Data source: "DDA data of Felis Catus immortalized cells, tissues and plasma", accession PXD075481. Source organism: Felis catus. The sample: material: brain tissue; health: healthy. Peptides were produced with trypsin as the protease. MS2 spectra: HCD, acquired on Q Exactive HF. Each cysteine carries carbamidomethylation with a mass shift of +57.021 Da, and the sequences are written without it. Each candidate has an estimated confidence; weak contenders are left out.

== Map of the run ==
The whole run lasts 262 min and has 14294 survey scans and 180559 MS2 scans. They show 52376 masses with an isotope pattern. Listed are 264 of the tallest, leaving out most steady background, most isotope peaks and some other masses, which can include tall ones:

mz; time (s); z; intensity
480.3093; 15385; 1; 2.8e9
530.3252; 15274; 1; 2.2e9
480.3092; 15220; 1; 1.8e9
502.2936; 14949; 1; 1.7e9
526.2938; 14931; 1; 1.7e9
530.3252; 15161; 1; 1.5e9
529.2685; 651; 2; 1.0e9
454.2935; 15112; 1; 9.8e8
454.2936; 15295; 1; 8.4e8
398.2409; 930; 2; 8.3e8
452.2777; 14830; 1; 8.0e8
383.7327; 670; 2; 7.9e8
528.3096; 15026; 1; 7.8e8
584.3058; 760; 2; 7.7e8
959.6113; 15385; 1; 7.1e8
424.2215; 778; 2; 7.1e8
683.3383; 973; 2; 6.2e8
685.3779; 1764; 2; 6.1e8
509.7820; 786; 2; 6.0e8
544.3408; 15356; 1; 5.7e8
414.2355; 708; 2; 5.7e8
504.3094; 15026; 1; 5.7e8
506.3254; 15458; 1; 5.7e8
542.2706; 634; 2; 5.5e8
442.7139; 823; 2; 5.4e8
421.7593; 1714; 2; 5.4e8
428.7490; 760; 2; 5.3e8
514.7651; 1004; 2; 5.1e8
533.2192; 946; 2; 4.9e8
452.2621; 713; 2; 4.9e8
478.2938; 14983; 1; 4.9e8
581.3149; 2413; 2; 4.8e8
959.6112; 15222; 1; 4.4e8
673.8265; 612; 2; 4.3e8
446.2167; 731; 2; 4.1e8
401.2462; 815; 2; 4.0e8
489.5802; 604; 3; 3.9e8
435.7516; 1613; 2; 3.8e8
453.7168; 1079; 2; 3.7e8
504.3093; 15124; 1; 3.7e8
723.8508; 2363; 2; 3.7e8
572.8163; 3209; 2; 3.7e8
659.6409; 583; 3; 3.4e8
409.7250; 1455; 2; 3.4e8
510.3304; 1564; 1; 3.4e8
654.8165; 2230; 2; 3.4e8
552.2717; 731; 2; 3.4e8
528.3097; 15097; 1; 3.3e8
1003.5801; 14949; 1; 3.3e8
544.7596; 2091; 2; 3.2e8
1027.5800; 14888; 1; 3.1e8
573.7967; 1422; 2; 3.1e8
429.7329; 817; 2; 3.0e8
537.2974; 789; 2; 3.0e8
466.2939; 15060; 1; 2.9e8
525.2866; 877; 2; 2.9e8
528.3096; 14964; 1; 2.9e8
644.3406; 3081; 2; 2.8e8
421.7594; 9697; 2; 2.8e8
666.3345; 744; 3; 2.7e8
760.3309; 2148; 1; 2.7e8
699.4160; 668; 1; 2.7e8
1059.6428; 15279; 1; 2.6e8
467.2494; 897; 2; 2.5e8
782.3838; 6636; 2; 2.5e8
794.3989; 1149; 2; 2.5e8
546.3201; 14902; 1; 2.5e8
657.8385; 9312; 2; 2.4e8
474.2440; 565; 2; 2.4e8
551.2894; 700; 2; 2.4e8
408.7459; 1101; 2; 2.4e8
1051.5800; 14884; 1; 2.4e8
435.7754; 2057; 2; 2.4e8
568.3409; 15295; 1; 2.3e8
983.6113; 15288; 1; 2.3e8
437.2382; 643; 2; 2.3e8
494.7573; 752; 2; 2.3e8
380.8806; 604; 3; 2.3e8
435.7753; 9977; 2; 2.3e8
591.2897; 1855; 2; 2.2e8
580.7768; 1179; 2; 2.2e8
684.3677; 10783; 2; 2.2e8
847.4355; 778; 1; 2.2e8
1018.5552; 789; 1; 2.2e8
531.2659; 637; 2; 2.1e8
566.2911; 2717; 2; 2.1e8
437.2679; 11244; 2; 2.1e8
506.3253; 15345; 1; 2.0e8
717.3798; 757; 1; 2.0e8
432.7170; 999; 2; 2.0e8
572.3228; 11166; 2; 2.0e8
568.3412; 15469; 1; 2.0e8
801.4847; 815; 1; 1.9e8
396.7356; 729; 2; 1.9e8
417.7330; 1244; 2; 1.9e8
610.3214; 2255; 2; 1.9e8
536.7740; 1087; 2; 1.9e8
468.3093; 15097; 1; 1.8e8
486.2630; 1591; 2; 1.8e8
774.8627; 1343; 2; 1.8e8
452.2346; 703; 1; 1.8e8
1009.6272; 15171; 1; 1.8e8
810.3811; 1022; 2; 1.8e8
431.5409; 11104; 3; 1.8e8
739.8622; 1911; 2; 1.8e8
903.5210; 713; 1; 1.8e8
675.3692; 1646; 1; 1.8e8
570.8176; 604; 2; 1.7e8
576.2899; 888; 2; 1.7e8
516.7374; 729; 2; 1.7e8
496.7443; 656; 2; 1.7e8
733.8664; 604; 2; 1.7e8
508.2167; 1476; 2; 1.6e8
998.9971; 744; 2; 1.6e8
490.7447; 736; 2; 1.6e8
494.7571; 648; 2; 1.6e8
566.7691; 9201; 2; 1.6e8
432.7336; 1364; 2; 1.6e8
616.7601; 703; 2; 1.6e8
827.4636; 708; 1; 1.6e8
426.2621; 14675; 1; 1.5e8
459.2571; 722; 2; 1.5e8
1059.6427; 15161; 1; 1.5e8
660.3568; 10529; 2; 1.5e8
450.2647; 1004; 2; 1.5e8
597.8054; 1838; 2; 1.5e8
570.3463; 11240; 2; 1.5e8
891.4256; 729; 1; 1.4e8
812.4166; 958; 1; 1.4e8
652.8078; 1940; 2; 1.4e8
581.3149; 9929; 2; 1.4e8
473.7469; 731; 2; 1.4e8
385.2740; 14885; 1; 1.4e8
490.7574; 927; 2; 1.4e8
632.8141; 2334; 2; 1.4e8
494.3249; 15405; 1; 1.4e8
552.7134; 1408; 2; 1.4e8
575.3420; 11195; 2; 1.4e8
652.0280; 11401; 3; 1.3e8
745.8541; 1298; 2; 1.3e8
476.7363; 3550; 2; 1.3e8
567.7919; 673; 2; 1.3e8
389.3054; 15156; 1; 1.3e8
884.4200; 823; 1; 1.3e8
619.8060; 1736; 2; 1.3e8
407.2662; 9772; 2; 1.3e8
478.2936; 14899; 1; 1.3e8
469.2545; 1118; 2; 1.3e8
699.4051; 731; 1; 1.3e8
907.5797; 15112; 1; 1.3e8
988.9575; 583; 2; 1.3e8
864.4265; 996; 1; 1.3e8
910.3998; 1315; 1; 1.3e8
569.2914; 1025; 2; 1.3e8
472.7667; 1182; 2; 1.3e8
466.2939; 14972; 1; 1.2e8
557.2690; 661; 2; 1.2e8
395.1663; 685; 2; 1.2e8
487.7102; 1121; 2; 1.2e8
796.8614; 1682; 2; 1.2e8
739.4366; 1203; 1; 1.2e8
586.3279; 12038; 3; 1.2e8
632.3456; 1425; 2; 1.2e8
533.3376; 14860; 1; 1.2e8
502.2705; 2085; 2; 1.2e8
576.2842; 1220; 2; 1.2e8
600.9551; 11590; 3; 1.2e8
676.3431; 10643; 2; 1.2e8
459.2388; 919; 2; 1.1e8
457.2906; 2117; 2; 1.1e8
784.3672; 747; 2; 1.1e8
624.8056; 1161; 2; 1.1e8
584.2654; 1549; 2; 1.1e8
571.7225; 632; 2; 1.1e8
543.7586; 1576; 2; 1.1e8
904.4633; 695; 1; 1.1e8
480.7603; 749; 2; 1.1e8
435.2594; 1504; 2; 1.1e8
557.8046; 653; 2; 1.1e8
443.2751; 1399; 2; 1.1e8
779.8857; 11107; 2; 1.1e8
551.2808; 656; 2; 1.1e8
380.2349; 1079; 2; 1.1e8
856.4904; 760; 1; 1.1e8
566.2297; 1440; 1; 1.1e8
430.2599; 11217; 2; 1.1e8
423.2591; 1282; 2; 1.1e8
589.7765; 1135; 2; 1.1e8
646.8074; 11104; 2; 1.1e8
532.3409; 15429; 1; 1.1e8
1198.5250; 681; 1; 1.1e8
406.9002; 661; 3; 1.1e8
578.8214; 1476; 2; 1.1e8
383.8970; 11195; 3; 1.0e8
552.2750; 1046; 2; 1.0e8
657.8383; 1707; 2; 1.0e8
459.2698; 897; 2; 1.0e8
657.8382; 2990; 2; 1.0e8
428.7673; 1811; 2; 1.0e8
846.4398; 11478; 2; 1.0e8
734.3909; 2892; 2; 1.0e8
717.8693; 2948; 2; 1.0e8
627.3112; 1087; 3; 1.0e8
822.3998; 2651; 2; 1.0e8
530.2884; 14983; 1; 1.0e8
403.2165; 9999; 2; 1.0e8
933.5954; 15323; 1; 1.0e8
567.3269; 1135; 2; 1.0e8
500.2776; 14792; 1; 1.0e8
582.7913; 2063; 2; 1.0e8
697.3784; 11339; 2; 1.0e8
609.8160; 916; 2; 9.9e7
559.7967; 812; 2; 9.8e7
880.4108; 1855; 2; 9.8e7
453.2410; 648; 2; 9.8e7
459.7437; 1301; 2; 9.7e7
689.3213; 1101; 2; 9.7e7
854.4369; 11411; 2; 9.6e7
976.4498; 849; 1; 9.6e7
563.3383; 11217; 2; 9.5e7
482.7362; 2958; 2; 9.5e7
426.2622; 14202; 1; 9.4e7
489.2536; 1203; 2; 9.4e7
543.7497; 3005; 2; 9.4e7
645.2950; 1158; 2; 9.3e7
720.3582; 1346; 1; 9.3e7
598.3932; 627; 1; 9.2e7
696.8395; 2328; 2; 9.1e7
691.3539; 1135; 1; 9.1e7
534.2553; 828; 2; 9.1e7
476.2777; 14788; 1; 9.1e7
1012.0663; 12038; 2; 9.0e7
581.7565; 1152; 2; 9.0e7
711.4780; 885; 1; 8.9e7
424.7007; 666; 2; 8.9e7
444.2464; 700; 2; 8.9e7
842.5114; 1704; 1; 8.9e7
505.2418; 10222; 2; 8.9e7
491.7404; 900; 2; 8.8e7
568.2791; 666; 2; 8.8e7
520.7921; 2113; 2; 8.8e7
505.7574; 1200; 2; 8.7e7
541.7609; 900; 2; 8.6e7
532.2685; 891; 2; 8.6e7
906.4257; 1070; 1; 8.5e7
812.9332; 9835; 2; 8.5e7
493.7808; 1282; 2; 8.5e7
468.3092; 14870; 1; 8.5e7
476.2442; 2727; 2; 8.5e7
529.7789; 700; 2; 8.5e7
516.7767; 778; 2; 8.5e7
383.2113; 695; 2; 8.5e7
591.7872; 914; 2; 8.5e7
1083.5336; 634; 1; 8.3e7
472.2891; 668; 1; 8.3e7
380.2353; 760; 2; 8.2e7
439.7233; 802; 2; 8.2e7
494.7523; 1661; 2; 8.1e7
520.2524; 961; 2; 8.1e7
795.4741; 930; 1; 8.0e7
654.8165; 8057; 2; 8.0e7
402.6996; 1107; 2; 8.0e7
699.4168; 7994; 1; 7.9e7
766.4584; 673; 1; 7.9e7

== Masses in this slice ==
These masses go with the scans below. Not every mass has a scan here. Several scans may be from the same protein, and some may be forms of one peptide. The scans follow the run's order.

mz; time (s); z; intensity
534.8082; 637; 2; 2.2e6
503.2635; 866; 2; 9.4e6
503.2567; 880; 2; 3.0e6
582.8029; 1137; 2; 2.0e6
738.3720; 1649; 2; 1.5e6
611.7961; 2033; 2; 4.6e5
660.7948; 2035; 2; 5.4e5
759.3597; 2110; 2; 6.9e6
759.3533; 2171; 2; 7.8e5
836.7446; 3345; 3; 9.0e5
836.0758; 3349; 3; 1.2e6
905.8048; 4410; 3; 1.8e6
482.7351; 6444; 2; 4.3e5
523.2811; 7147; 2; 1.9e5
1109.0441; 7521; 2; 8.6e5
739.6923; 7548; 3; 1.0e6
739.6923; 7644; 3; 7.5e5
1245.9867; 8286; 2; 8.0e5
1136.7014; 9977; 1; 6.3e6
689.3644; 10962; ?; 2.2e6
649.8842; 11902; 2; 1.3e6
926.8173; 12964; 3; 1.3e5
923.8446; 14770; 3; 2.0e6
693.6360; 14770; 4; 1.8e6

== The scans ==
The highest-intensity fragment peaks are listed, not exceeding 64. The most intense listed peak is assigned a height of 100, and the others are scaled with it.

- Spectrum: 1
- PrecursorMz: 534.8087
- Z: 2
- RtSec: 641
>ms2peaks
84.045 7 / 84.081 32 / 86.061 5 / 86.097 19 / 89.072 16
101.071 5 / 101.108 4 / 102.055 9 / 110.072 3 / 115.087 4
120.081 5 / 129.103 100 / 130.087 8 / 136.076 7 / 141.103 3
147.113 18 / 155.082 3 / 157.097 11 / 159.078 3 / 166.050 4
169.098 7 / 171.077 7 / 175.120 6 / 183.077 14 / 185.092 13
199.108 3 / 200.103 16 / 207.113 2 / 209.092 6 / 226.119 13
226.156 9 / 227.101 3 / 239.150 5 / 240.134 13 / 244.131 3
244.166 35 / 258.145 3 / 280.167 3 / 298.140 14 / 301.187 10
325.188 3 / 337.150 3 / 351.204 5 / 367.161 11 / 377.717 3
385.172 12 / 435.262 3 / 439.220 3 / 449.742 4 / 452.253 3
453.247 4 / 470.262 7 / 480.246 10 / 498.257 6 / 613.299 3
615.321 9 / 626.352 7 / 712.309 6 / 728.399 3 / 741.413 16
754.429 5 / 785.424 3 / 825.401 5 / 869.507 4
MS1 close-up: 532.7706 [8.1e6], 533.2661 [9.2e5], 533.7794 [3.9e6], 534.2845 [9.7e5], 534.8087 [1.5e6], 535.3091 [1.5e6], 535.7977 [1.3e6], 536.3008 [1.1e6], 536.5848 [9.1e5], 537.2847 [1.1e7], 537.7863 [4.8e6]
Peaks accounted for: 147.113 is y1, 244.166 is y2, 741.413 is y7, 869.507 is y8, 435.262 is y8 2+, 200.103 is b2, 129.103 is y1-H2O, 130.087 is y1-NH3, 226.156 is y2-H2O, 626.352 is y6-H2O, 183.077 is b2-NH3, 240.134 is b5-NH3 2+, 298.140 is int. PAE, 385.172 is int. PAES, 498.257 is int. PAESI, 84.045 is immonium E-H2O, 84.081 is immonium K-NH3, 86.097 is immonium L/I, 101.071 is immonium Q, 101.108 is immonium K, 102.055 is immonium E
Suggested sequence: AQKPAESIPK
Certainty: good, 90%
From: Protein phosphatase 1 regulatory subunit 1A (PPP1R1A, A0ABI8A379)

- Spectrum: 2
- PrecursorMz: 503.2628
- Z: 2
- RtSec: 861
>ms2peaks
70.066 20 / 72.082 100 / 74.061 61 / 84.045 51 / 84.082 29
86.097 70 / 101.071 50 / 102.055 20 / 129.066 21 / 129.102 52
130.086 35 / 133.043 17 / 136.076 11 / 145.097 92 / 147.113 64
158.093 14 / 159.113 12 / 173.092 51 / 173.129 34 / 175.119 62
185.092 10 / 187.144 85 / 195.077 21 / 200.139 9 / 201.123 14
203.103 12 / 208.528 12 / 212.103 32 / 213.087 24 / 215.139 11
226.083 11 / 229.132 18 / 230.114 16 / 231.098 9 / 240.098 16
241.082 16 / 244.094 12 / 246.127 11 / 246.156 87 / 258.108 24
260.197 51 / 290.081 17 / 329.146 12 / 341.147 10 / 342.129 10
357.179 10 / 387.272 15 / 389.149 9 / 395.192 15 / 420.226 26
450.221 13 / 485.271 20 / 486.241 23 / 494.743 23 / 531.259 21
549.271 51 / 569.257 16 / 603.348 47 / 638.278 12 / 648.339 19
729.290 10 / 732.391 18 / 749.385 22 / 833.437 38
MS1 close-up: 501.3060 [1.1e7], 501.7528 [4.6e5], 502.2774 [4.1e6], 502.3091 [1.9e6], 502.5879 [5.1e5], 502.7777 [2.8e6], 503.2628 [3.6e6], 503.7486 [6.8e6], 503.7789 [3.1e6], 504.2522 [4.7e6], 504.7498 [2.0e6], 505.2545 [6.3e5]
Peaks accounted for: 175.119 is y1, 387.272 is y3, 603.348 is y5, 732.391 is y6, 833.437 is y7, 173.092 is b2, 158.093 is y1-NH3, 74.061 is a1, 145.097 is a2, 72.082 is immonium V, 84.045 is immonium E-H2O, 86.097 is immonium L/I, 102.055 is immonium E
Suggested sequence: TATESEVLR
Certainty: firm, 99%
From: C-1-tetrahydrofolate synthase, cytoplasmic (MTHFD1, A0ABI8A560)

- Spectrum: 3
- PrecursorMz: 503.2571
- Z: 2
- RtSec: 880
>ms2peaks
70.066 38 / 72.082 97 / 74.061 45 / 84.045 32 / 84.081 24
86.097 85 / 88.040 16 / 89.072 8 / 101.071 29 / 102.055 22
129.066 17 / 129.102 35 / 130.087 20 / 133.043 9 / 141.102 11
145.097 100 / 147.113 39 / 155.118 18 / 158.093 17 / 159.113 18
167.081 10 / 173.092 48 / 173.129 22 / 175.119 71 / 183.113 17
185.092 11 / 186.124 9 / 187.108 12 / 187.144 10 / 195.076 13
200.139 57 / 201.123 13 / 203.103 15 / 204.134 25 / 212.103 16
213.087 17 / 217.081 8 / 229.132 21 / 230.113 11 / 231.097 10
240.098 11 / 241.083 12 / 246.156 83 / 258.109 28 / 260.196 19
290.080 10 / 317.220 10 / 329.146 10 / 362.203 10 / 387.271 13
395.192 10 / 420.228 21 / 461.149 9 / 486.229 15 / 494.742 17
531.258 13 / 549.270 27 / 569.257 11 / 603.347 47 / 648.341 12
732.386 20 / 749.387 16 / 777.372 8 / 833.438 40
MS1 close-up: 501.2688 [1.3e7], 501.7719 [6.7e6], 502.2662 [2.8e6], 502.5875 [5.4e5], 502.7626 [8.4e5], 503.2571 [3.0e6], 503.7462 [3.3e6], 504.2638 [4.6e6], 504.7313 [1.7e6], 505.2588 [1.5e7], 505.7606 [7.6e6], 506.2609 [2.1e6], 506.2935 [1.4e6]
The same precursor as scan 2 and at about the same time. The peaks in common include that scan's b2, y1, y3, y5, y6 and y7.
Peaks accounted for: 175.119 is y1, 387.271 is y3, 603.347 is y5, 732.386 is y6, 833.438 is y7, 173.092 is b2, 158.093 is y1-NH3, 74.061 is a1, 145.097 is a2, 72.082 is immonium V, 84.045 is immonium E-H2O, 86.097 is immonium L/I, 102.055 is immonium E
Suggested sequence: TATESEVLR
Certainty: good, 90%
From: C-1-tetrahydrofolate synthase, cytoplasmic (MTHFD1, A0ABI8A560)

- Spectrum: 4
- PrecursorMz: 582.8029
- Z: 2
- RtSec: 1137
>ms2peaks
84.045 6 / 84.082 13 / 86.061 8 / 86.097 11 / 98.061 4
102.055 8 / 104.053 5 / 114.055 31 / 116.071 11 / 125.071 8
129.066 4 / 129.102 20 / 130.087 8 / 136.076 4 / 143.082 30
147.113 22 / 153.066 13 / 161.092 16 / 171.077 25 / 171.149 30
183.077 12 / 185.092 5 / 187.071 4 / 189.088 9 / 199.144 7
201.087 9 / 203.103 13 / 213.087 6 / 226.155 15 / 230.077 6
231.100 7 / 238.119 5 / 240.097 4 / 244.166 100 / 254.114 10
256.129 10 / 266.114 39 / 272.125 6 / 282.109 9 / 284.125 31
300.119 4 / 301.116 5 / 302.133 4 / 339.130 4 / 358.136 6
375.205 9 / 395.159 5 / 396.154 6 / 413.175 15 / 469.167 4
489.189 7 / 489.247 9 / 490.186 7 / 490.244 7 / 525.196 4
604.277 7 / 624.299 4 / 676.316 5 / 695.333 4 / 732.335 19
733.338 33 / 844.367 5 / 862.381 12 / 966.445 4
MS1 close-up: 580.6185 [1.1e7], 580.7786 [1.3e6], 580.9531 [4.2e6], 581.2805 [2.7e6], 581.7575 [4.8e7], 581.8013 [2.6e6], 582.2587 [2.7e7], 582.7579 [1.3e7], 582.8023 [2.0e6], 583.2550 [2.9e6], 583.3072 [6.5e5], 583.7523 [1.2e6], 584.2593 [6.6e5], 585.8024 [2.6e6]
Peaks accounted for: 147.113 is y1, 624.299 is y5, 695.333 is y6, 966.445 is y9, 199.144 is b2, 129.102 is y1-H2O, 130.087 is y1-NH3, 171.149 is a2, 84.045 is immonium E-H2O, 84.082 is immonium K-NH3, 102.055 is immonium E, 136.076 is immonium Y
Suggested sequence: VVGDVAYNEAK
Certainty: good, 90%
From: C-1-tetrahydrofolate synthase, cytoplasmic (MTHFD1, A0ABI8A560)

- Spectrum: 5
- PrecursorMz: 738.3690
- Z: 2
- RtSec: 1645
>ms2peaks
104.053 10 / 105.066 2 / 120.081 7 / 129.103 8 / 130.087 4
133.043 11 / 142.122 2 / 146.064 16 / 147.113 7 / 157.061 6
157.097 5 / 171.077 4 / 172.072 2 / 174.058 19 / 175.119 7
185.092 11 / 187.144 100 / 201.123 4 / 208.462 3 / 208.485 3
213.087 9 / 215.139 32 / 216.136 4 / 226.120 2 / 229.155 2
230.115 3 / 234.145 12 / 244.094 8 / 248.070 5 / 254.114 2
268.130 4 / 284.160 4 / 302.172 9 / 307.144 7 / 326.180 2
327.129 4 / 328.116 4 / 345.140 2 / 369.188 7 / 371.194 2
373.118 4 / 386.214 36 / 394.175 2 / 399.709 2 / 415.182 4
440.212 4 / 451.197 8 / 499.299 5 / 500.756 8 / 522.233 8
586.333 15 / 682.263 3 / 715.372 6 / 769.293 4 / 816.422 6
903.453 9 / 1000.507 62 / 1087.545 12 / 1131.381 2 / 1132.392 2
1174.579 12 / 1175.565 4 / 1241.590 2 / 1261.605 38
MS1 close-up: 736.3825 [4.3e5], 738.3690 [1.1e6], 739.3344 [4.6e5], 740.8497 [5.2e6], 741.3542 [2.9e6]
Peaks accounted for: 175.119 is y1, 386.214 is y4, 499.299 is y5, 586.333 is y6, 715.372 is y7, 816.422 is y8, 903.453 is y9, 1000.507 is y10, 500.756 is y10 2+, 1087.545 is y11, 1174.579 is y12, 1261.605 is y13, 215.139 is b2, 302.172 is b3, 369.188 is y4-NH3, 399.709 is y8-H2O 2+, 284.160 is b3-H2O, 371.194 is b4-H2O, 187.144 is a2, 157.097 is int. SP-CO, 185.092 is int. SP, 201.123 is int. IS, 415.182 is int. PSTE
Suggested sequence: TISSSPSTESLPGGR
Certainty: firm, 99%
From: Rab-GAP TBC domain-containing protein (TBC1D5, A0ABI7YW13)

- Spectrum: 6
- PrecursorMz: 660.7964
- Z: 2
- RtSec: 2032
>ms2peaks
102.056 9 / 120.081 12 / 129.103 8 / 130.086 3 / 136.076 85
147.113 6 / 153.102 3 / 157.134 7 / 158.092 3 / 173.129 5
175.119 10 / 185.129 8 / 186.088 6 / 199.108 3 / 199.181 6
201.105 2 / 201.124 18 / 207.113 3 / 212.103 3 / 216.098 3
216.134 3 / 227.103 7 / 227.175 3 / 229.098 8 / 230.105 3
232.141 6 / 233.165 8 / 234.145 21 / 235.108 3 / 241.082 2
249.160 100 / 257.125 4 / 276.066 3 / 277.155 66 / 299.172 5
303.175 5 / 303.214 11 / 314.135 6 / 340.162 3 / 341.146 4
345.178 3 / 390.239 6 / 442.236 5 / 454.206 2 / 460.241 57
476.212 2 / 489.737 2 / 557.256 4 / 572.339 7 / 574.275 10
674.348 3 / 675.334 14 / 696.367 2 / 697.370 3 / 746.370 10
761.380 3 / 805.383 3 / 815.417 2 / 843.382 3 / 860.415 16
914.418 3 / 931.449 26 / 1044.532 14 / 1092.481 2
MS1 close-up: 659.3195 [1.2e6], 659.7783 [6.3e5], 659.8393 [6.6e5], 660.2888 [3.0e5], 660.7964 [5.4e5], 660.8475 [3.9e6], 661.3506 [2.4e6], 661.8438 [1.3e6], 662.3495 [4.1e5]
Peaks accounted for: 175.119 is y1, 232.141 is y2, 476.212 is y4, 674.348 is y6, 761.380 is y7, 1092.481 is y10, 158.092 is y1-NH3, 201.124 is a2, 102.056 is immonium E
Suggested sequence: DLDDTSVVEDGR
Certainty: good, 90%
From: Sema domain-containing protein (PLXND1, A0ABI7X307)

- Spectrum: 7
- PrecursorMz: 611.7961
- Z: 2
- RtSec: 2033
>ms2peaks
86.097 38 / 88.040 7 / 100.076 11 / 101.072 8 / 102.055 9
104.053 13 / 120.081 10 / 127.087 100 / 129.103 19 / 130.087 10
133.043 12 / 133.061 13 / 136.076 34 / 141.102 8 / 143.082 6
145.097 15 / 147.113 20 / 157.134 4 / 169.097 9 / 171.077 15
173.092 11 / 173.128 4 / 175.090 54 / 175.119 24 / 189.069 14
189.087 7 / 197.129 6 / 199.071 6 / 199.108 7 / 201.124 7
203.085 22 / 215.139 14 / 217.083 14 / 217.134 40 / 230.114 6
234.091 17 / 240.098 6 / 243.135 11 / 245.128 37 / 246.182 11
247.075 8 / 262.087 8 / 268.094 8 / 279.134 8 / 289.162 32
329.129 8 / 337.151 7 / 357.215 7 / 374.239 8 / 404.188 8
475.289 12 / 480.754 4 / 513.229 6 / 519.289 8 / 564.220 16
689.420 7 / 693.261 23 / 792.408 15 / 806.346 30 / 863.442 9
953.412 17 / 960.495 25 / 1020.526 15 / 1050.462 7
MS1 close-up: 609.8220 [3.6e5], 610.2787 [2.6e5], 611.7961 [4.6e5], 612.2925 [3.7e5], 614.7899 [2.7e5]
Peaks accounted for: 147.113 is y1, 246.182 is y2, 374.239 is y3, 475.289 is y4, 689.420 is y6, 1020.526 is y9, 203.085 is b2, 129.103 is y1-H2O, 130.087 is y1-NH3, 357.215 is y3-NH3, 175.090 is a2, 86.097 is immonium L/I, 88.040 is immonium D, 101.072 is immonium Q, 104.053 is immonium M
Suggested sequence: AMDTDTLTQVK
Certainty: good, 90%
From: Sema domain-containing protein (PLXND1, A0ABI7X307)
Likely interfering peptide: CTPACISLGSR, charge 2, m/z 611.29; its peaks: 175.119 is y1, 262.087 is b2, 519.289 is y5, 792.408 is y7, 863.442 is y8, 960.495 is y9

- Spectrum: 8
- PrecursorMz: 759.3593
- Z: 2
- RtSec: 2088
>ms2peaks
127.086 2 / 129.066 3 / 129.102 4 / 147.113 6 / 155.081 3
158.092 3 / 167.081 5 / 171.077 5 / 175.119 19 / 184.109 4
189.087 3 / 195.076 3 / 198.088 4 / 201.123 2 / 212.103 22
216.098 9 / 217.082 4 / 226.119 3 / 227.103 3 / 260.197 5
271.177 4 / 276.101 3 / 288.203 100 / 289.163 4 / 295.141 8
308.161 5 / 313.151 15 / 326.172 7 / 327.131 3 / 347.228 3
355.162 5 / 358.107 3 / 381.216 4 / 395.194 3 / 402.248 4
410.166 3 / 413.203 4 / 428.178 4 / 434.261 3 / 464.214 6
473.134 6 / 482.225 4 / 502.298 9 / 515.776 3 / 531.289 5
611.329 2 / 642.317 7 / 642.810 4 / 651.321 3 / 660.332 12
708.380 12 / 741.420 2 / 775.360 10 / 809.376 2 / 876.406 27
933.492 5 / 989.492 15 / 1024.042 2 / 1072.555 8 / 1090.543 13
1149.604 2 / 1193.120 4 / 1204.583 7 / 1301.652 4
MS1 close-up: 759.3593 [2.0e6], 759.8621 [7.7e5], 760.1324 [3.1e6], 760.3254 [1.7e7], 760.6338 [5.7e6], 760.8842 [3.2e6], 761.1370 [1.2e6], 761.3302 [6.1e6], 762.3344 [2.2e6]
Peaks accounted for: 175.119 is y1, 289.163 is y2, 402.248 is y3, 531.289 is y4, 660.332 is y5, 775.360 is y6, 876.406 is y7, 989.492 is y8, 1090.543 is y9, 1204.583 is y10, 651.321 is y11 2+, 217.082 is b2, 428.178 is b4, 642.317 is b6, 158.092 is y1-NH3, 642.810 is y11-NH3 2+, 410.166 is b4-H2O, 189.087 is a2, 295.141 is int. PNT-H2O, 313.151 is int. PNT, 327.131 is int. DPN
Suggested sequence: TDPNTLTDEEINR
Certainty: firm, 99%
From: C-1-tetrahydrofolate synthase, cytoplasmic (MTHFD1, A0ABI8A560)

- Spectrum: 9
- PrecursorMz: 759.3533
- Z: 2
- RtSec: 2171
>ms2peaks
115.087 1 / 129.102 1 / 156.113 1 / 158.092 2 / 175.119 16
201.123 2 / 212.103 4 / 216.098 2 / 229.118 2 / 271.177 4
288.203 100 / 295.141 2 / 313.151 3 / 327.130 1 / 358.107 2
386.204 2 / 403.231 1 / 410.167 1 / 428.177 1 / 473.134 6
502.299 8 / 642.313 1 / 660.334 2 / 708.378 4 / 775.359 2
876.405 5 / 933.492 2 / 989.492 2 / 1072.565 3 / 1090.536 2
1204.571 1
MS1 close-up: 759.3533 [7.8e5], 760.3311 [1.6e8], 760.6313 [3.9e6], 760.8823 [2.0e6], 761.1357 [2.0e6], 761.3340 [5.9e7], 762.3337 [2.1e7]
Same precursor as scan 8. The peaks in common include that scan's b6, y1, y5, y6, y7, y8, y9 and y10.
Peaks accounted for: 175.119 is y1, 660.334 is y5, 775.359 is y6, 876.405 is y7, 989.492 is y8, 1090.536 is y9, 1204.571 is y10, 428.177 is b4, 642.313 is b6, 158.092 is y1-NH3, 410.167 is b4-H2O
Suggested sequence: TDPNTLTDEEINR
Certainty: firm, 99%
From: C-1-tetrahydrofolate synthase, cytoplasmic (MTHFD1, A0ABI8A560)

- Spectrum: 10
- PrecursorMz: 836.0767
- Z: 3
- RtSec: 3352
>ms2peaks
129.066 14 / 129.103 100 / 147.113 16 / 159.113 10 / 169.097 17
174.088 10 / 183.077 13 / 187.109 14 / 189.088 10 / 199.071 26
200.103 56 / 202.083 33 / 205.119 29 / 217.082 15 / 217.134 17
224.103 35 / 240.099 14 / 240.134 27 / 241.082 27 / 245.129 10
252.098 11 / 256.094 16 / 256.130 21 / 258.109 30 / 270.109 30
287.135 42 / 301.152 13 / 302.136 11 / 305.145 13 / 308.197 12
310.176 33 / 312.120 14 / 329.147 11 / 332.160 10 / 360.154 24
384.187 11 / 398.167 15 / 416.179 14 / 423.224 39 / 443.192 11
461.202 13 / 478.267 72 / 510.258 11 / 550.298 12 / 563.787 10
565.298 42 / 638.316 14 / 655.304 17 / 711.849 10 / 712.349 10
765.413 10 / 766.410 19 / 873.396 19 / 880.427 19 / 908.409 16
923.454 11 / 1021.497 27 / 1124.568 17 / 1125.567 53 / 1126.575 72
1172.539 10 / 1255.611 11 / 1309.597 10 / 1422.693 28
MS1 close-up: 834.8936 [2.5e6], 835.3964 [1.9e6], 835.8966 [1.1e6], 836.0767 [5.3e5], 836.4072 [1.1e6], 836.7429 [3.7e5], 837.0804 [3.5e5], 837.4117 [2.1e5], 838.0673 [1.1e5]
Peaks accounted for: 205.119 is y2, 873.396 is b9, 1172.539 is b12, 1309.597 is b13, 655.304 is b13 2+, 1422.693 is b14, 711.849 is b14 2+, 187.109 is y2-H2O, 301.152 is y3-H2O, 302.136 is y3-NH3, 256.094 is b3-H2O, 384.187 is b4-H2O, 1021.497 is b20-H2O 2+, 712.349 is b14 2+ 13C
Suggested sequence: GSEKPSTGEPTTHIPPLDSQGANSV
Certainty: tentative, 60%
From: Protein phosphatase 1 regulatory subunit 1A (PPP1R1A, A0ABI8A379), if the peptide is right
Likely interfering peptide: ESAQEPFDTVSPAYK, charge 2, m/z 834.89; its peaks: 147.113 is y1, 217.082 is b2, 310.176 is y2, 416.179 is b4, 478.267 is y4, 565.298 is y5, 765.413 is y7, 1124.568 is y10

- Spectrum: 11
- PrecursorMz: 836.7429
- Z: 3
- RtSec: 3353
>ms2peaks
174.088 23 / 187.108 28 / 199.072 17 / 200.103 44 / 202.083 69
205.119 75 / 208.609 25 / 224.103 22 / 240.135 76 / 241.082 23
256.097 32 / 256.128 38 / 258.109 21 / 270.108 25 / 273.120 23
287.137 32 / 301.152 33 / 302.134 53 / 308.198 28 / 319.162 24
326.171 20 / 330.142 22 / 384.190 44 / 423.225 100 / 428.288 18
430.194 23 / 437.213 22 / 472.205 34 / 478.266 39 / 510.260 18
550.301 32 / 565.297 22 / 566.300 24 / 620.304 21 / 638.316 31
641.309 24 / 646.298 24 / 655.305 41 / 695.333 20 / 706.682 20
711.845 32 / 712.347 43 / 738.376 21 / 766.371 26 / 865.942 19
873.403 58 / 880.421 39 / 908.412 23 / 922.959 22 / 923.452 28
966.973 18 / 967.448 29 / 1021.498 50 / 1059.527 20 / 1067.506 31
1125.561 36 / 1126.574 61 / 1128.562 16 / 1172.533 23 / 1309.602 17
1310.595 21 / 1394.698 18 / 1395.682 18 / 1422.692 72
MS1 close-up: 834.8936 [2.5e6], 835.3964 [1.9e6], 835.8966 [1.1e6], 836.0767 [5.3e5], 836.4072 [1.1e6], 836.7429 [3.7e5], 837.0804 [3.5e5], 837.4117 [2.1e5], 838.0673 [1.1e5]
Peaks accounted for: 205.119 is y2, 319.162 is y3, 873.403 is b9, 1172.533 is b12, 1309.602 is b13, 655.305 is b13 2+, 1422.692 is b14, 711.845 is b14 2+, 922.959 is b18 2+, 187.108 is y2-H2O, 301.152 is y3-H2O, 302.134 is y3-NH3, 430.194 is y5-NH3, 1067.506 is y11-NH3, 256.097 is b3-H2O, 384.190 is b4-H2O, 646.298 is b13-H2O 2+, 1021.498 is b20-H2O 2+, 1394.698 is a14, 273.120 is int. SQG, 308.198 is int. IPP, 326.171 is int. PLD, 330.142 is int. GANS, 423.225 is int. PPLD, 437.213 is int. PTTH, 472.205 is int. PSTGE, 510.260 is int. PPLDS, 550.301 is int. PTTHI, 638.316 is int. PPLDSQ, 712.347 is b14 2+ 13C, 1310.595 is b13 13C
Suggested sequence: GSEKPSTGEPTTHIPPLDSQGANSV via the M+2 peak
Certainty: fair, 80%
Could also be: GSEKPSTGEPTTHIPPLDSQ[Deamidated]GANSV via the M+1 peak (speculative, 5%)
From: Protein phosphatase 1 regulatory subunit 1A (PPP1R1A, A0ABI8A379)

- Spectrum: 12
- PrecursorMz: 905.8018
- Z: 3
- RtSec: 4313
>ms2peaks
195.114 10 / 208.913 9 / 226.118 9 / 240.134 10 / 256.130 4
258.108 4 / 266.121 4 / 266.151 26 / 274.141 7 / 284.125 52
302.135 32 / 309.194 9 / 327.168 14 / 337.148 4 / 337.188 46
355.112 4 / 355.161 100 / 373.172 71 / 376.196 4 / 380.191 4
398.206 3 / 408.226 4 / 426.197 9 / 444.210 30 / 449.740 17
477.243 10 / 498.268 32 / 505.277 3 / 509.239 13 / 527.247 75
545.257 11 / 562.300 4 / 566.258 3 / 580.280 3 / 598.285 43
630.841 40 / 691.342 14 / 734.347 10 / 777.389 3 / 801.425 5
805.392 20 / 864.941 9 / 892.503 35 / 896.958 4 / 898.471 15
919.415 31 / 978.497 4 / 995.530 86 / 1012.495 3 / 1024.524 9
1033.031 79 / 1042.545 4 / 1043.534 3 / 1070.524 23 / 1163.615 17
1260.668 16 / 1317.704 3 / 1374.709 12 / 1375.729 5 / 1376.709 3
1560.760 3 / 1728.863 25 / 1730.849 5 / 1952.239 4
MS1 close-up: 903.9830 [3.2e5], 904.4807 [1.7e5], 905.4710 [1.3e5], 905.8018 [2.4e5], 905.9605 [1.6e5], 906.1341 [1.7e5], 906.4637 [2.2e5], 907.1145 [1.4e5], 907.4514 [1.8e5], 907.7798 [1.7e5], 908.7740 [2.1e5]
Peaks accounted for: 477.243 is y5, 1042.545 is y11, 266.151 is b3, 337.188 is b4, 408.226 is b9 2+, 1163.615 is b13, 1260.668 is b14, 630.841 is b14 2+, 1024.524 is y11-H2O, 1728.863 is y18-NH3
Suggested sequence: APPAPGRAPPGPPPPEADPGRASPSSGAR via the M+1 peak
Certainty: speculative, 30%
From: Zinc finger protein, FOG family member 1 (ZFPM1, A0ABI7WD19), if the peptide is right

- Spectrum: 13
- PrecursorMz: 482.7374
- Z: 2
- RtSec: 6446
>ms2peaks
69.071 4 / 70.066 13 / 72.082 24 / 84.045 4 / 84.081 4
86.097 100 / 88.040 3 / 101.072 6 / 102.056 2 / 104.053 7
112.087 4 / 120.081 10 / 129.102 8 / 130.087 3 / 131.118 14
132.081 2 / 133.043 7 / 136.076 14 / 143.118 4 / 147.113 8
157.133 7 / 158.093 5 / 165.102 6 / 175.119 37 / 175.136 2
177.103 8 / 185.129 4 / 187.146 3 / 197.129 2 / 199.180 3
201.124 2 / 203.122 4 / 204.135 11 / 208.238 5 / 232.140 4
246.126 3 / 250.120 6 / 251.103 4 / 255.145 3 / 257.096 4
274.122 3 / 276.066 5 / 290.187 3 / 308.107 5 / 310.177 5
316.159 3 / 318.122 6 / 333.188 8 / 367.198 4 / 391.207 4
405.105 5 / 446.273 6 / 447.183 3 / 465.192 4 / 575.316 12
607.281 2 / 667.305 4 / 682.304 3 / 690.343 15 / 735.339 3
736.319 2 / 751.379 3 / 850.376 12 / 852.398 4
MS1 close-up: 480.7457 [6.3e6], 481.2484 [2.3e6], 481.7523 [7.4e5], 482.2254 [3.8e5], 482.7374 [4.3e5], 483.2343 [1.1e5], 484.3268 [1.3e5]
Peaks accounted for: 175.119 is y1, 232.140 is y2, 333.188 is y3, 446.273 is y4, 575.316 is y5, 690.343 is y6, 850.376 is y7, 274.122 is b2, 158.093 is y1-NH3, 316.159 is y3-NH3, 246.126 is a2, 276.066 is int. CD, 405.105 is int. CDE, 84.045 is immonium E-H2O, 86.097 is immonium L/I, 88.040 is immonium D, 102.056 is immonium E, 112.087 is immonium R-NH3, 133.043 is immonium C(cam)
Suggested sequence: ICDEITGR via the M+1 peak
Certainty: good, 90%
Could also be: LCDELTGR via the M+1 peak (speculative, 5%)
From: Glycerol-3-phosphate dehydrogenase [NAD(+)] (GPD1L, A0ABI7WYZ4)

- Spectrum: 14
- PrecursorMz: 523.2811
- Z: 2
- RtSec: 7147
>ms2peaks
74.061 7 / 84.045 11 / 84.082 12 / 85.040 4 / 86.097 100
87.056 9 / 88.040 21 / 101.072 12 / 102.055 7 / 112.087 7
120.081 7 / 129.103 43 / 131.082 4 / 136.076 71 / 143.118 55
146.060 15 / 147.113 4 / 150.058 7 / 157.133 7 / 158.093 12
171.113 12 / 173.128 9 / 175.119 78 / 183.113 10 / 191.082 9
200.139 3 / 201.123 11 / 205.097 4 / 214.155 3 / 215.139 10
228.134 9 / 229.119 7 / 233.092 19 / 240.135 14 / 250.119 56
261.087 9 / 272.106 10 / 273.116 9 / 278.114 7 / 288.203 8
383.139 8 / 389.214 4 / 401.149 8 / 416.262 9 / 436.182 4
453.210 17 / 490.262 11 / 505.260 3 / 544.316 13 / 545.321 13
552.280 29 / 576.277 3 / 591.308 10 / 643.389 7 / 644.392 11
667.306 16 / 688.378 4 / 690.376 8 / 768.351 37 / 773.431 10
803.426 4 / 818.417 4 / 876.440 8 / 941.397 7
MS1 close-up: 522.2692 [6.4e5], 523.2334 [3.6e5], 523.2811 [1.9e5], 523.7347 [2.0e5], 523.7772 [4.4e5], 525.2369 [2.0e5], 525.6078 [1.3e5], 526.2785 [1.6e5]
Peaks accounted for: 175.119 is y1, 288.203 is y2, 416.262 is y3, 544.316 is y4, 643.389 is y5, 158.093 is y1-NH3, 84.045 is immonium E-H2O, 86.097 is immonium L/I, 101.072 is immonium Q, 102.055 is immonium E, 112.087 is immonium R-NH3
Suggested sequence: SWEVQQIR
Certainty: firm, 98%
From: SEC31 homolog B, COPII coat complex component (SEC31B, A0ABI7YRJ4)
Likely interfering peptide: NYTDVYDR, charge 2, m/z 523.23; its peaks: 278.114 is b2, 453.210 is y3, 552.280 is y4, 667.306 is y5, 768.351 is y6

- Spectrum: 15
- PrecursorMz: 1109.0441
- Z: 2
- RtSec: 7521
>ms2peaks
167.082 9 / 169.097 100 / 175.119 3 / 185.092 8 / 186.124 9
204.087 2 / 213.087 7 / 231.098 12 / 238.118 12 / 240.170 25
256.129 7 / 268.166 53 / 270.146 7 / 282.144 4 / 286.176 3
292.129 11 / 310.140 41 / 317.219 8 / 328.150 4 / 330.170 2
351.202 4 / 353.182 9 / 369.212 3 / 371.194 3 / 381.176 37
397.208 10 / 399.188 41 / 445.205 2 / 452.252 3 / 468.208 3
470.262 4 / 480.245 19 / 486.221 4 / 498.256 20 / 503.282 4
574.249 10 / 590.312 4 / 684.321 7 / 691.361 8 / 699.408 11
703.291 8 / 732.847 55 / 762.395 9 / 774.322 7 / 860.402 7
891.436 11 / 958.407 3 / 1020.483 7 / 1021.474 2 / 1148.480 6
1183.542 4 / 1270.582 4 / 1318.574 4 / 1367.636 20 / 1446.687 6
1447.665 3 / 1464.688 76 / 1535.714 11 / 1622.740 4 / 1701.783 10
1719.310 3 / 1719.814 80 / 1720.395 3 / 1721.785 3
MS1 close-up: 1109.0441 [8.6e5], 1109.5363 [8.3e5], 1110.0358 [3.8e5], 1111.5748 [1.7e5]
Peaks accounted for: 317.219 is y3, 503.282 is y5, 590.312 is y6, 691.361 is y7, 762.395 is y8, 891.436 is y9, 1020.483 is y10, 1183.542 is y11, 1270.582 is y12, 1367.636 is y13, 684.321 is y13 2+, 1464.688 is y14, 732.847 is y14 2+, 1535.714 is y15, 1622.740 is y16, 1719.814 is y17, 860.402 is y17 2+, 231.098 is b2, 328.150 is b3, 399.188 is b4, 498.256 is b5, 1446.687 is y14-H2O, 1447.665 is y14-NH3, 1701.783 is y17-H2O, 213.087 is b2-H2O, 310.140 is b3-H2O, 381.176 is b4-H2O, 480.245 is b5-H2O, 371.194 is a4, 470.262 is a5, 167.082 is int. PS-H2O, 169.097 is int. PA, 185.092 is int. PS, 238.118 is int. PSA-H2O, 256.129 is int. PSA, 268.166 is int. PAV, 270.146 is int. TPA, 282.144 is int. PPS, 353.182 is int. PSAP, 369.212 is int. TPAV, 445.205 is int. PPSY, 452.252 is int. PAVPS, 574.249 is int. PPSYE, 703.291 is int. PPSYEE
Suggested sequence: ETPAVPSAPPSYEEATSGEGLK
Certainty: firm, 99%
From: Protein lifeguard 2 (FAIM2, A0ABI8A8N5)

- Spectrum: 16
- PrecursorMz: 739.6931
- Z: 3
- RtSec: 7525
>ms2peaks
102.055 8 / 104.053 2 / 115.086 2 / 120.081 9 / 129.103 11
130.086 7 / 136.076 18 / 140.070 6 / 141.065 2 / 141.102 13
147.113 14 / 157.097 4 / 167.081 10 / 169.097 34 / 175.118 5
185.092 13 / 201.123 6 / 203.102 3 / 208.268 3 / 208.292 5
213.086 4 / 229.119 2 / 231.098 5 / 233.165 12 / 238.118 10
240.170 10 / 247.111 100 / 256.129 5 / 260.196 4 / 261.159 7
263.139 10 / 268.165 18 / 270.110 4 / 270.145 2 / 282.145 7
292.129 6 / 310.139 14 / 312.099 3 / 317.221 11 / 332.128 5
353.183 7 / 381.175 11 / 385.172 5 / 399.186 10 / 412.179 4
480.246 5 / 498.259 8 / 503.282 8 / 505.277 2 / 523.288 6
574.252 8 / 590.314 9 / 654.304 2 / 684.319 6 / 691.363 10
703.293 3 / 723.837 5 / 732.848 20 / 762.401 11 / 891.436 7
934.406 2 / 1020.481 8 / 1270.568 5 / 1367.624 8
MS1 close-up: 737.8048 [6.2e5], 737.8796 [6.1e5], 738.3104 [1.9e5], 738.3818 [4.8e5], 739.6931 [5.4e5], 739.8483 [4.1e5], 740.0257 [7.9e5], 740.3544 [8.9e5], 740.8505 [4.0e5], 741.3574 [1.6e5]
The same neutral mass as scan 15, in a different charge state and at about the same time. Shared peaks include scan 15's y7, y8, y9, y10, y12, y13, y13 2+ and y14 2+.
Peaks accounted for: 147.113 is y1, 260.196 is y2, 317.221 is y3, 503.282 is y5, 590.314 is y6, 691.363 is y7, 762.401 is y8, 891.436 is y9, 1020.481 is y10, 1270.568 is y12, 1367.624 is y13, 684.319 is y13 2+, 732.848 is y14 2+, 231.098 is b2, 399.186 is b4, 498.259 is b5, 129.103 is y1-H2O, 130.086 is y1-NH3, 723.837 is y14-H2O 2+, 213.086 is b2-H2O, 310.139 is b3-H2O, 381.175 is b4-H2O, 480.246 is b5-H2O, 102.055 is a1, 203.102 is a2, 238.118 is int. PSA-H2O, 256.129 is int. PSA, 268.165 is int. PAV, 270.145 is int. TPA, 282.145 is int. PPS, 353.183 is int. PSAP, 523.288 is int. PAVPSA, 574.252 is int. PPSYE, 703.293 is int. PPSYEE, 136.076 is immonium Y
Suggested sequence: ETPAVPSAPPSYEEATSGEGLK
Certainty: firm, 99%
From: Protein lifeguard 2 (FAIM2, A0ABI8A8N5)

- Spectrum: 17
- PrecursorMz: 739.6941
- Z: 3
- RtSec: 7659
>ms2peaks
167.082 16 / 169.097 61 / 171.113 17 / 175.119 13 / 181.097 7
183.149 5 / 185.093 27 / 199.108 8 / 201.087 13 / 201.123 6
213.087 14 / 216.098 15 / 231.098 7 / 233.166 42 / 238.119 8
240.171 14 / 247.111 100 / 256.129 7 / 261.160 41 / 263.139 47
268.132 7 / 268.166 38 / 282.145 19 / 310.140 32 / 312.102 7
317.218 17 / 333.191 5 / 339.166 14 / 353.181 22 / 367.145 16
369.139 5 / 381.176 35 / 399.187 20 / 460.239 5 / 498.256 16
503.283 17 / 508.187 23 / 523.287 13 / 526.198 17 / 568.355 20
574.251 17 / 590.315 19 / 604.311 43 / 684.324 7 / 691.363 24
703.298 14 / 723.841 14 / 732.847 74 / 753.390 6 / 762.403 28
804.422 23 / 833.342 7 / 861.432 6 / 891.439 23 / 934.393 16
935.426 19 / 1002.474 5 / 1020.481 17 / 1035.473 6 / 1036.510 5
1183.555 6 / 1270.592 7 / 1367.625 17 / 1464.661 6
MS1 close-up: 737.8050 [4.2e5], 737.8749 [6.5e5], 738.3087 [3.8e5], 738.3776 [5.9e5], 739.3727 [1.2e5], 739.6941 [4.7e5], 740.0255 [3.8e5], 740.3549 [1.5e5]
The same precursor as scan 16, but 2 min later. Recurring here: that scan's y7, y8, y9, y10, y12, y13, y13 2+ and y14 2+.
Peaks accounted for: 317.218 is y3, 503.283 is y5, 590.315 is y6, 691.363 is y7, 762.403 is y8, 891.439 is y9, 1020.481 is y10, 1183.555 is y11, 1270.592 is y12, 1367.625 is y13, 684.324 is y13 2+, 1464.661 is y14, 732.847 is y14 2+, 231.098 is b2, 399.187 is b4, 498.256 is b5, 753.390 is b8, 1002.474 is y10-H2O, 723.841 is y14-H2O 2+, 213.087 is b2-H2O, 310.140 is b3-H2O, 381.176 is b4-H2O, 238.119 is int. PSA-H2O, 256.129 is int. PSA, 268.166 is int. PAV, 282.145 is int. PPS, 353.181 is int. PSAP, 523.287 is int. PAVPSA, 574.251 is int. PPSYE, 703.298 is int. PPSYEE
Suggested sequence: ETPAVPSAPPSYEEATSGEGLK
Certainty: firm, 99%
From: Protein lifeguard 2 (FAIM2, A0ABI8A8N5)

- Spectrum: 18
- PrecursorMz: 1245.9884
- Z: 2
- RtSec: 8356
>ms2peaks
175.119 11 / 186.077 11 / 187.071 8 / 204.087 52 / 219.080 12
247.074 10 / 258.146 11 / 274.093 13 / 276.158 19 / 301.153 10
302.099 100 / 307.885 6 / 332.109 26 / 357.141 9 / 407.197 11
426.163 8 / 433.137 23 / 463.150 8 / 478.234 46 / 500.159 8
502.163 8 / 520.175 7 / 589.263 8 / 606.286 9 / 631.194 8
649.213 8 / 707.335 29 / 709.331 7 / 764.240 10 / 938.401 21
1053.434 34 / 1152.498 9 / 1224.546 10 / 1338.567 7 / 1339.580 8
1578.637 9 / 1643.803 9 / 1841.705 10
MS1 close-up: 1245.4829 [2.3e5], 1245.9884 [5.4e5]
Peaks accounted for: nothing assigned
Suggested sequence: not identified

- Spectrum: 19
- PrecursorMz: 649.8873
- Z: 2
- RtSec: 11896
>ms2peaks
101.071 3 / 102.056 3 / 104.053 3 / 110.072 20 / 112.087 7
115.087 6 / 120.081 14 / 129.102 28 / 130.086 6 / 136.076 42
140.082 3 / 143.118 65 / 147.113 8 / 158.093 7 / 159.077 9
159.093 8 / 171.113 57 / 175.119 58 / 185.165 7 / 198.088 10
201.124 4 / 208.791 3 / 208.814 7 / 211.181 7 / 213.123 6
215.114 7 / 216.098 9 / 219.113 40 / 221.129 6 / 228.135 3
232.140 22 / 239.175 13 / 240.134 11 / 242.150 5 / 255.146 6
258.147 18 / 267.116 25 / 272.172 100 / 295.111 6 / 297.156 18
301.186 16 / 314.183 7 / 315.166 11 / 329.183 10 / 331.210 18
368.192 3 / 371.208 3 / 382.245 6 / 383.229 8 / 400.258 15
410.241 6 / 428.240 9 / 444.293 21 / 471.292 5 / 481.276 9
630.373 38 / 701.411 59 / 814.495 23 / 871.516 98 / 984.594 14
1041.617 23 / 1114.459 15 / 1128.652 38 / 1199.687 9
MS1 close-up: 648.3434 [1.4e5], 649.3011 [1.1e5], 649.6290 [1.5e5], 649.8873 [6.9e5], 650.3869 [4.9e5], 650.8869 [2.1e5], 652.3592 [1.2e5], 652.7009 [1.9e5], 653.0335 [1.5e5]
Peaks accounted for: 175.119 is y1, 232.140 is y2, 331.210 is y3, 444.293 is y4, 630.373 is y5, 701.411 is y6, 814.495 is y7, 871.516 is y8, 984.594 is y9, 1041.617 is y10, 1128.652 is y11, 1199.687 is y12, 171.113 is b2, 258.147 is b3, 315.166 is b4, 158.093 is y1-NH3, 215.114 is y2-NH3, 314.183 is y3-NH3, 240.134 is b3-H2O, 297.156 is b4-H2O, 410.241 is b5-H2O, 143.118 is a2, 159.077 is int. AS, 198.088 is int. ASG-H2O, 216.098 is int. ASG, 228.135 is int. GLG, 242.150 is int. GLA, 329.183 is int. ASGL, 371.208 is int. LAW, 112.087 is immonium R-NH3, 159.093 is immonium W
Suggested sequence: VASGLGLAWIVGR
Certainty: firm, 99%
From: Microsomal glutathione S-transferase 3 (MGST3, A0ABI7W1S3)

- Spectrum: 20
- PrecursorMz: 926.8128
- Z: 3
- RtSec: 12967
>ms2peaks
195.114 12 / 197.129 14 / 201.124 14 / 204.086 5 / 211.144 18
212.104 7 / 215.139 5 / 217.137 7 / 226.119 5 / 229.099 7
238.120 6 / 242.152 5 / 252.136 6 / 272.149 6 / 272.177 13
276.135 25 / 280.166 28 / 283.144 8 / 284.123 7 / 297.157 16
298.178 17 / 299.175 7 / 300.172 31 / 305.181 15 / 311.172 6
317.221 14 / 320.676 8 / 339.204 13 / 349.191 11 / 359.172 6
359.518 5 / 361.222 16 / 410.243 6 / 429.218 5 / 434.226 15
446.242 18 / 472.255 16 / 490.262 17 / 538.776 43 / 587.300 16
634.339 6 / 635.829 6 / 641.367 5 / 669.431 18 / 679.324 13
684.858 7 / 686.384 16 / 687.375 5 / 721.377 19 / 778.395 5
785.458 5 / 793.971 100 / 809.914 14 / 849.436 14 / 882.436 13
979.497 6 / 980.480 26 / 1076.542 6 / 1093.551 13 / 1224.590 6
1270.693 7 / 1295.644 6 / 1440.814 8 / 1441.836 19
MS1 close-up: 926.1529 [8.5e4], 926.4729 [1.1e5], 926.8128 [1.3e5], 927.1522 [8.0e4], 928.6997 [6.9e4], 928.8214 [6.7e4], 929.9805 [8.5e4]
Peaks accounted for: 305.181 is y3, 434.226 is y4, 634.339 is y6, 721.377 is y7, 849.436 is y8, 980.480 is y9, 1093.551 is y10, 1224.590 is y11, 1295.644 is y12, 276.135 is b3, 490.262 is b5, 686.384 is b7, 201.124 is y2-NH3, 1076.542 is y10-NH3, 538.776 is y10-NH3 2+, 882.436 is y17-NH3 2+, 472.255 is b5-H2O, 212.104 is int. PGG, 280.166 is int. TPV-H2O, 298.178 is int. TPV, 311.172 is int. VPGG, 429.218 is int. PMTV
Suggested sequence: AGFITPVPGGVGPMTVAMLMQSTVESAK via the M+2 peak
Certainty: good, 90%
From: C-1-tetrahydrofolate synthase, cytoplasmic (MTHFD1, A0ABI8A560)

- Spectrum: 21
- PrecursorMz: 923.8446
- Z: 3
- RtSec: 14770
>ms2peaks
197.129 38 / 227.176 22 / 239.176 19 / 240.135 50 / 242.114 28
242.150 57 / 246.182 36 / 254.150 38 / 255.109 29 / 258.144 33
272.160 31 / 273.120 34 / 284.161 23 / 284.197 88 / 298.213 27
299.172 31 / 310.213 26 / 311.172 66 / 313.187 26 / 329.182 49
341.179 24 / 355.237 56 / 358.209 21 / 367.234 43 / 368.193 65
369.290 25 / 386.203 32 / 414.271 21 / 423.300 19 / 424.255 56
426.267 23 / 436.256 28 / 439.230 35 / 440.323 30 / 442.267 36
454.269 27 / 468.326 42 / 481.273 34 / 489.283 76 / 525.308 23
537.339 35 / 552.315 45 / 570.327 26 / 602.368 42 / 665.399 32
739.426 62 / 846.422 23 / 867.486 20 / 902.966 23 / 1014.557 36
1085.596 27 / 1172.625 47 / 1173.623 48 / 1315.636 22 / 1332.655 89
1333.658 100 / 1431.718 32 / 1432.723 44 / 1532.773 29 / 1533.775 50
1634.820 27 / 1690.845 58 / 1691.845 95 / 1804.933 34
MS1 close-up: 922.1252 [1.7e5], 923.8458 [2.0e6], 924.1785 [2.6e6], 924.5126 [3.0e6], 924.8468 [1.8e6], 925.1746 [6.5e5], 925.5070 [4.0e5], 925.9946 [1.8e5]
Peaks accounted for: 246.182 is y2, 489.283 is y4, 602.368 is y5, 739.426 is y6, 867.486 is y7, 1014.557 is y8, 1085.596 is y9, 1172.625 is y10, 1332.655 is y11, 1431.718 is y12, 1532.773 is y13, 1690.845 is y15, 242.150 is b3, 299.172 is b4, 386.203 is b5, 570.327 is b7, 1315.636 is y11-NH3, 368.193 is b5-H2O, 481.273 is b6-H2O, 552.315 is b7-H2O, 665.399 is b8-H2O, 358.209 is a5, 240.135 is int. IGS-H2O, 254.150 is int. SIA-H2O, 258.144 is int. IGS, 272.160 is int. SIA, 284.197 is int. LLG, 298.213 is int. IAL, 329.182 is int. AIGS, 355.237 is int. ALLG, 1173.623 is y10 13C, 1333.658 is y11 13C, 1432.723 is y12 13C, 1533.775 is y13 13C, 1691.845 is y15 13C
Suggested sequence: GAIGSIALLGLLGTTVCSAFQHLGWVK
Certainty: firm, 99%
From: Microsomal glutathione S-transferase 3 (MGST3, A0ABI7W1S3)

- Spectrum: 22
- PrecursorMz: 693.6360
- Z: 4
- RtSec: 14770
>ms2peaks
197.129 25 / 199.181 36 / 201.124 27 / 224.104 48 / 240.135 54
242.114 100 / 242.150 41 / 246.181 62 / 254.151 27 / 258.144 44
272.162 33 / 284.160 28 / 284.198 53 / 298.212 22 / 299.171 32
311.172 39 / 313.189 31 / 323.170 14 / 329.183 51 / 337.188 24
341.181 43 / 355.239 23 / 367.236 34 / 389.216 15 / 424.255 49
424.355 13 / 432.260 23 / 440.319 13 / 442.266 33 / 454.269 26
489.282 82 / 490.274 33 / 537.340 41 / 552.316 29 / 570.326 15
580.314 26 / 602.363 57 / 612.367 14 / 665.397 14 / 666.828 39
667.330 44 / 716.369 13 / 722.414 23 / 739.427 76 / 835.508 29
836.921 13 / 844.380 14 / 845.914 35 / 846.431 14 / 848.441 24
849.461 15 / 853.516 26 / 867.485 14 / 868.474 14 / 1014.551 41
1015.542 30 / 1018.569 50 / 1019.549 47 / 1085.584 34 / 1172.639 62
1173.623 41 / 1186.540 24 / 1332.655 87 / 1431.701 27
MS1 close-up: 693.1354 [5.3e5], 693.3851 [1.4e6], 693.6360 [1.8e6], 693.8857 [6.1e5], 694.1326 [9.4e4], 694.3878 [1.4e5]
Peaks accounted for: 246.181 is y2, 432.260 is y3, 489.282 is y4, 602.363 is y5, 739.427 is y6, 867.485 is y7, 1014.551 is y8, 1085.584 is y9, 1172.639 is y10, 1332.655 is y11, 666.828 is y11 2+, 1431.701 is y12, 716.369 is y12 2+, 845.914 is y15 2+, 242.150 is b3, 299.171 is b4, 570.326 is b7, 853.516 is b10, 836.921 is y15-H2O 2+, 552.316 is b7-H2O, 665.397 is b8-H2O, 835.508 is b10-H2O, 240.135 is int. IGS-H2O, 254.151 is int. SIA-H2O, 258.144 is int. IGS, 272.162 is int. SIA, 284.198 is int. LLG, 298.212 is int. IAL, 329.183 is int. AIGS, 667.330 is y11 2+ 13C
Suggested sequence: GAIGSIALLGLLGTTVCSAFQHLGWVK via the M+2 peak
Certainty: firm, 99%
From: Microsomal glutathione S-transferase 3 (MGST3, A0ABI7W1S3)

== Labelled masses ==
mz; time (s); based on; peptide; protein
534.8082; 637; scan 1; AQKPAESIPK; PPP1R1A
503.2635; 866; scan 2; TATESEVLR; MTHFD1
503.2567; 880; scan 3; TATESEVLR; MTHFD1
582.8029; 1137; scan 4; VVGDVAYNEAK; MTHFD1
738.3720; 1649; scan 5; TISSSPSTESLPGGR; TBC1D5
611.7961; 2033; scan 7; AMDTDTLTQVK; PLXND1
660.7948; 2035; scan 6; DLDDTSVVEDGR; PLXND1
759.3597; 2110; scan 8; TDPNTLTDEEINR; MTHFD1
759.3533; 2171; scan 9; TDPNTLTDEEINR; MTHFD1
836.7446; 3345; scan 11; GSEKPSTGEPTTHIPPLDSQGANSV via the M+2 peak (uncertain); PPP1R1A
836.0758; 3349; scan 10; GSEKPSTGEPTTHIPPLDSQGANSV (uncertain); PPP1R1A, if the peptide is right
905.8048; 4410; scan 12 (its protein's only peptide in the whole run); APPAPGRAPPGPPPPEADPGRASPSSGAR via the M+1 peak (only a guess); ZFPM1, if the peptide is right (rests on one peptide)
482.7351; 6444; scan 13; ICDEITGR via the M+1 peak; GPD1L
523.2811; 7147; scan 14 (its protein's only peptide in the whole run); SWEVQQIR; SEC31B (rests on one peptide)
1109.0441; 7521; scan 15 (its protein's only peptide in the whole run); ETPAVPSAPPSYEEATSGEGLK; FAIM2 (rests on one peptide)
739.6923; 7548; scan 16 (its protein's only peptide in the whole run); ETPAVPSAPPSYEEATSGEGLK; FAIM2 (rests on one peptide)
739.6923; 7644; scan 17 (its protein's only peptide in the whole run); ETPAVPSAPPSYEEATSGEGLK; FAIM2 (rests on one peptide)
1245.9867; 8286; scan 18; unassigned; -
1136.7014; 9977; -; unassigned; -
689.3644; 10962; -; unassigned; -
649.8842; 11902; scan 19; VASGLGLAWIVGR; MGST3
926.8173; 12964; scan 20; AGFITPVPGGVGPMTVAMLMQSTVESAK via the M+2 peak; MTHFD1
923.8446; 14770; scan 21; GAIGSIALLGLLGTTVCSAFQHLGWVK; MGST3
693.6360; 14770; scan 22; GAIGSIALLGLLGTTVCSAFQHLGWVK via the M+2 peak; MGST3

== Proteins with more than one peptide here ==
- Scans 1 and 11: 2 peptides of Protein phosphatase 1 regulatory subunit 1A (PPP1R1A, A0ABI8A379). These scans cover residues 202-211 and 216-240 of its 240 residues. Scan 10 may belong here too.
- Scans 2, 3, 4, 8, 9 and 20: 4 peptides of C-1-tetrahydrofolate synthase, cytoplasmic (MTHFD1, A0ABI8A560). These scans cover residues 75-83, 252-262, 265-292 and 505-517 of its 935 residues.
- Scans 6 and 7: 2 peptides of Sema domain-containing protein (PLXND1, A0ABI7X307). These scans cover residues 1576-1586 and 1624-1635 of its 2046 residues.
- Scans 19, 21 and 22: 2 peptides of Microsomal glutathione S-transferase 3 (MGST3, A0ABI7W1S3). These scans cover residues 114-126 and 144-170 of its 181 residues.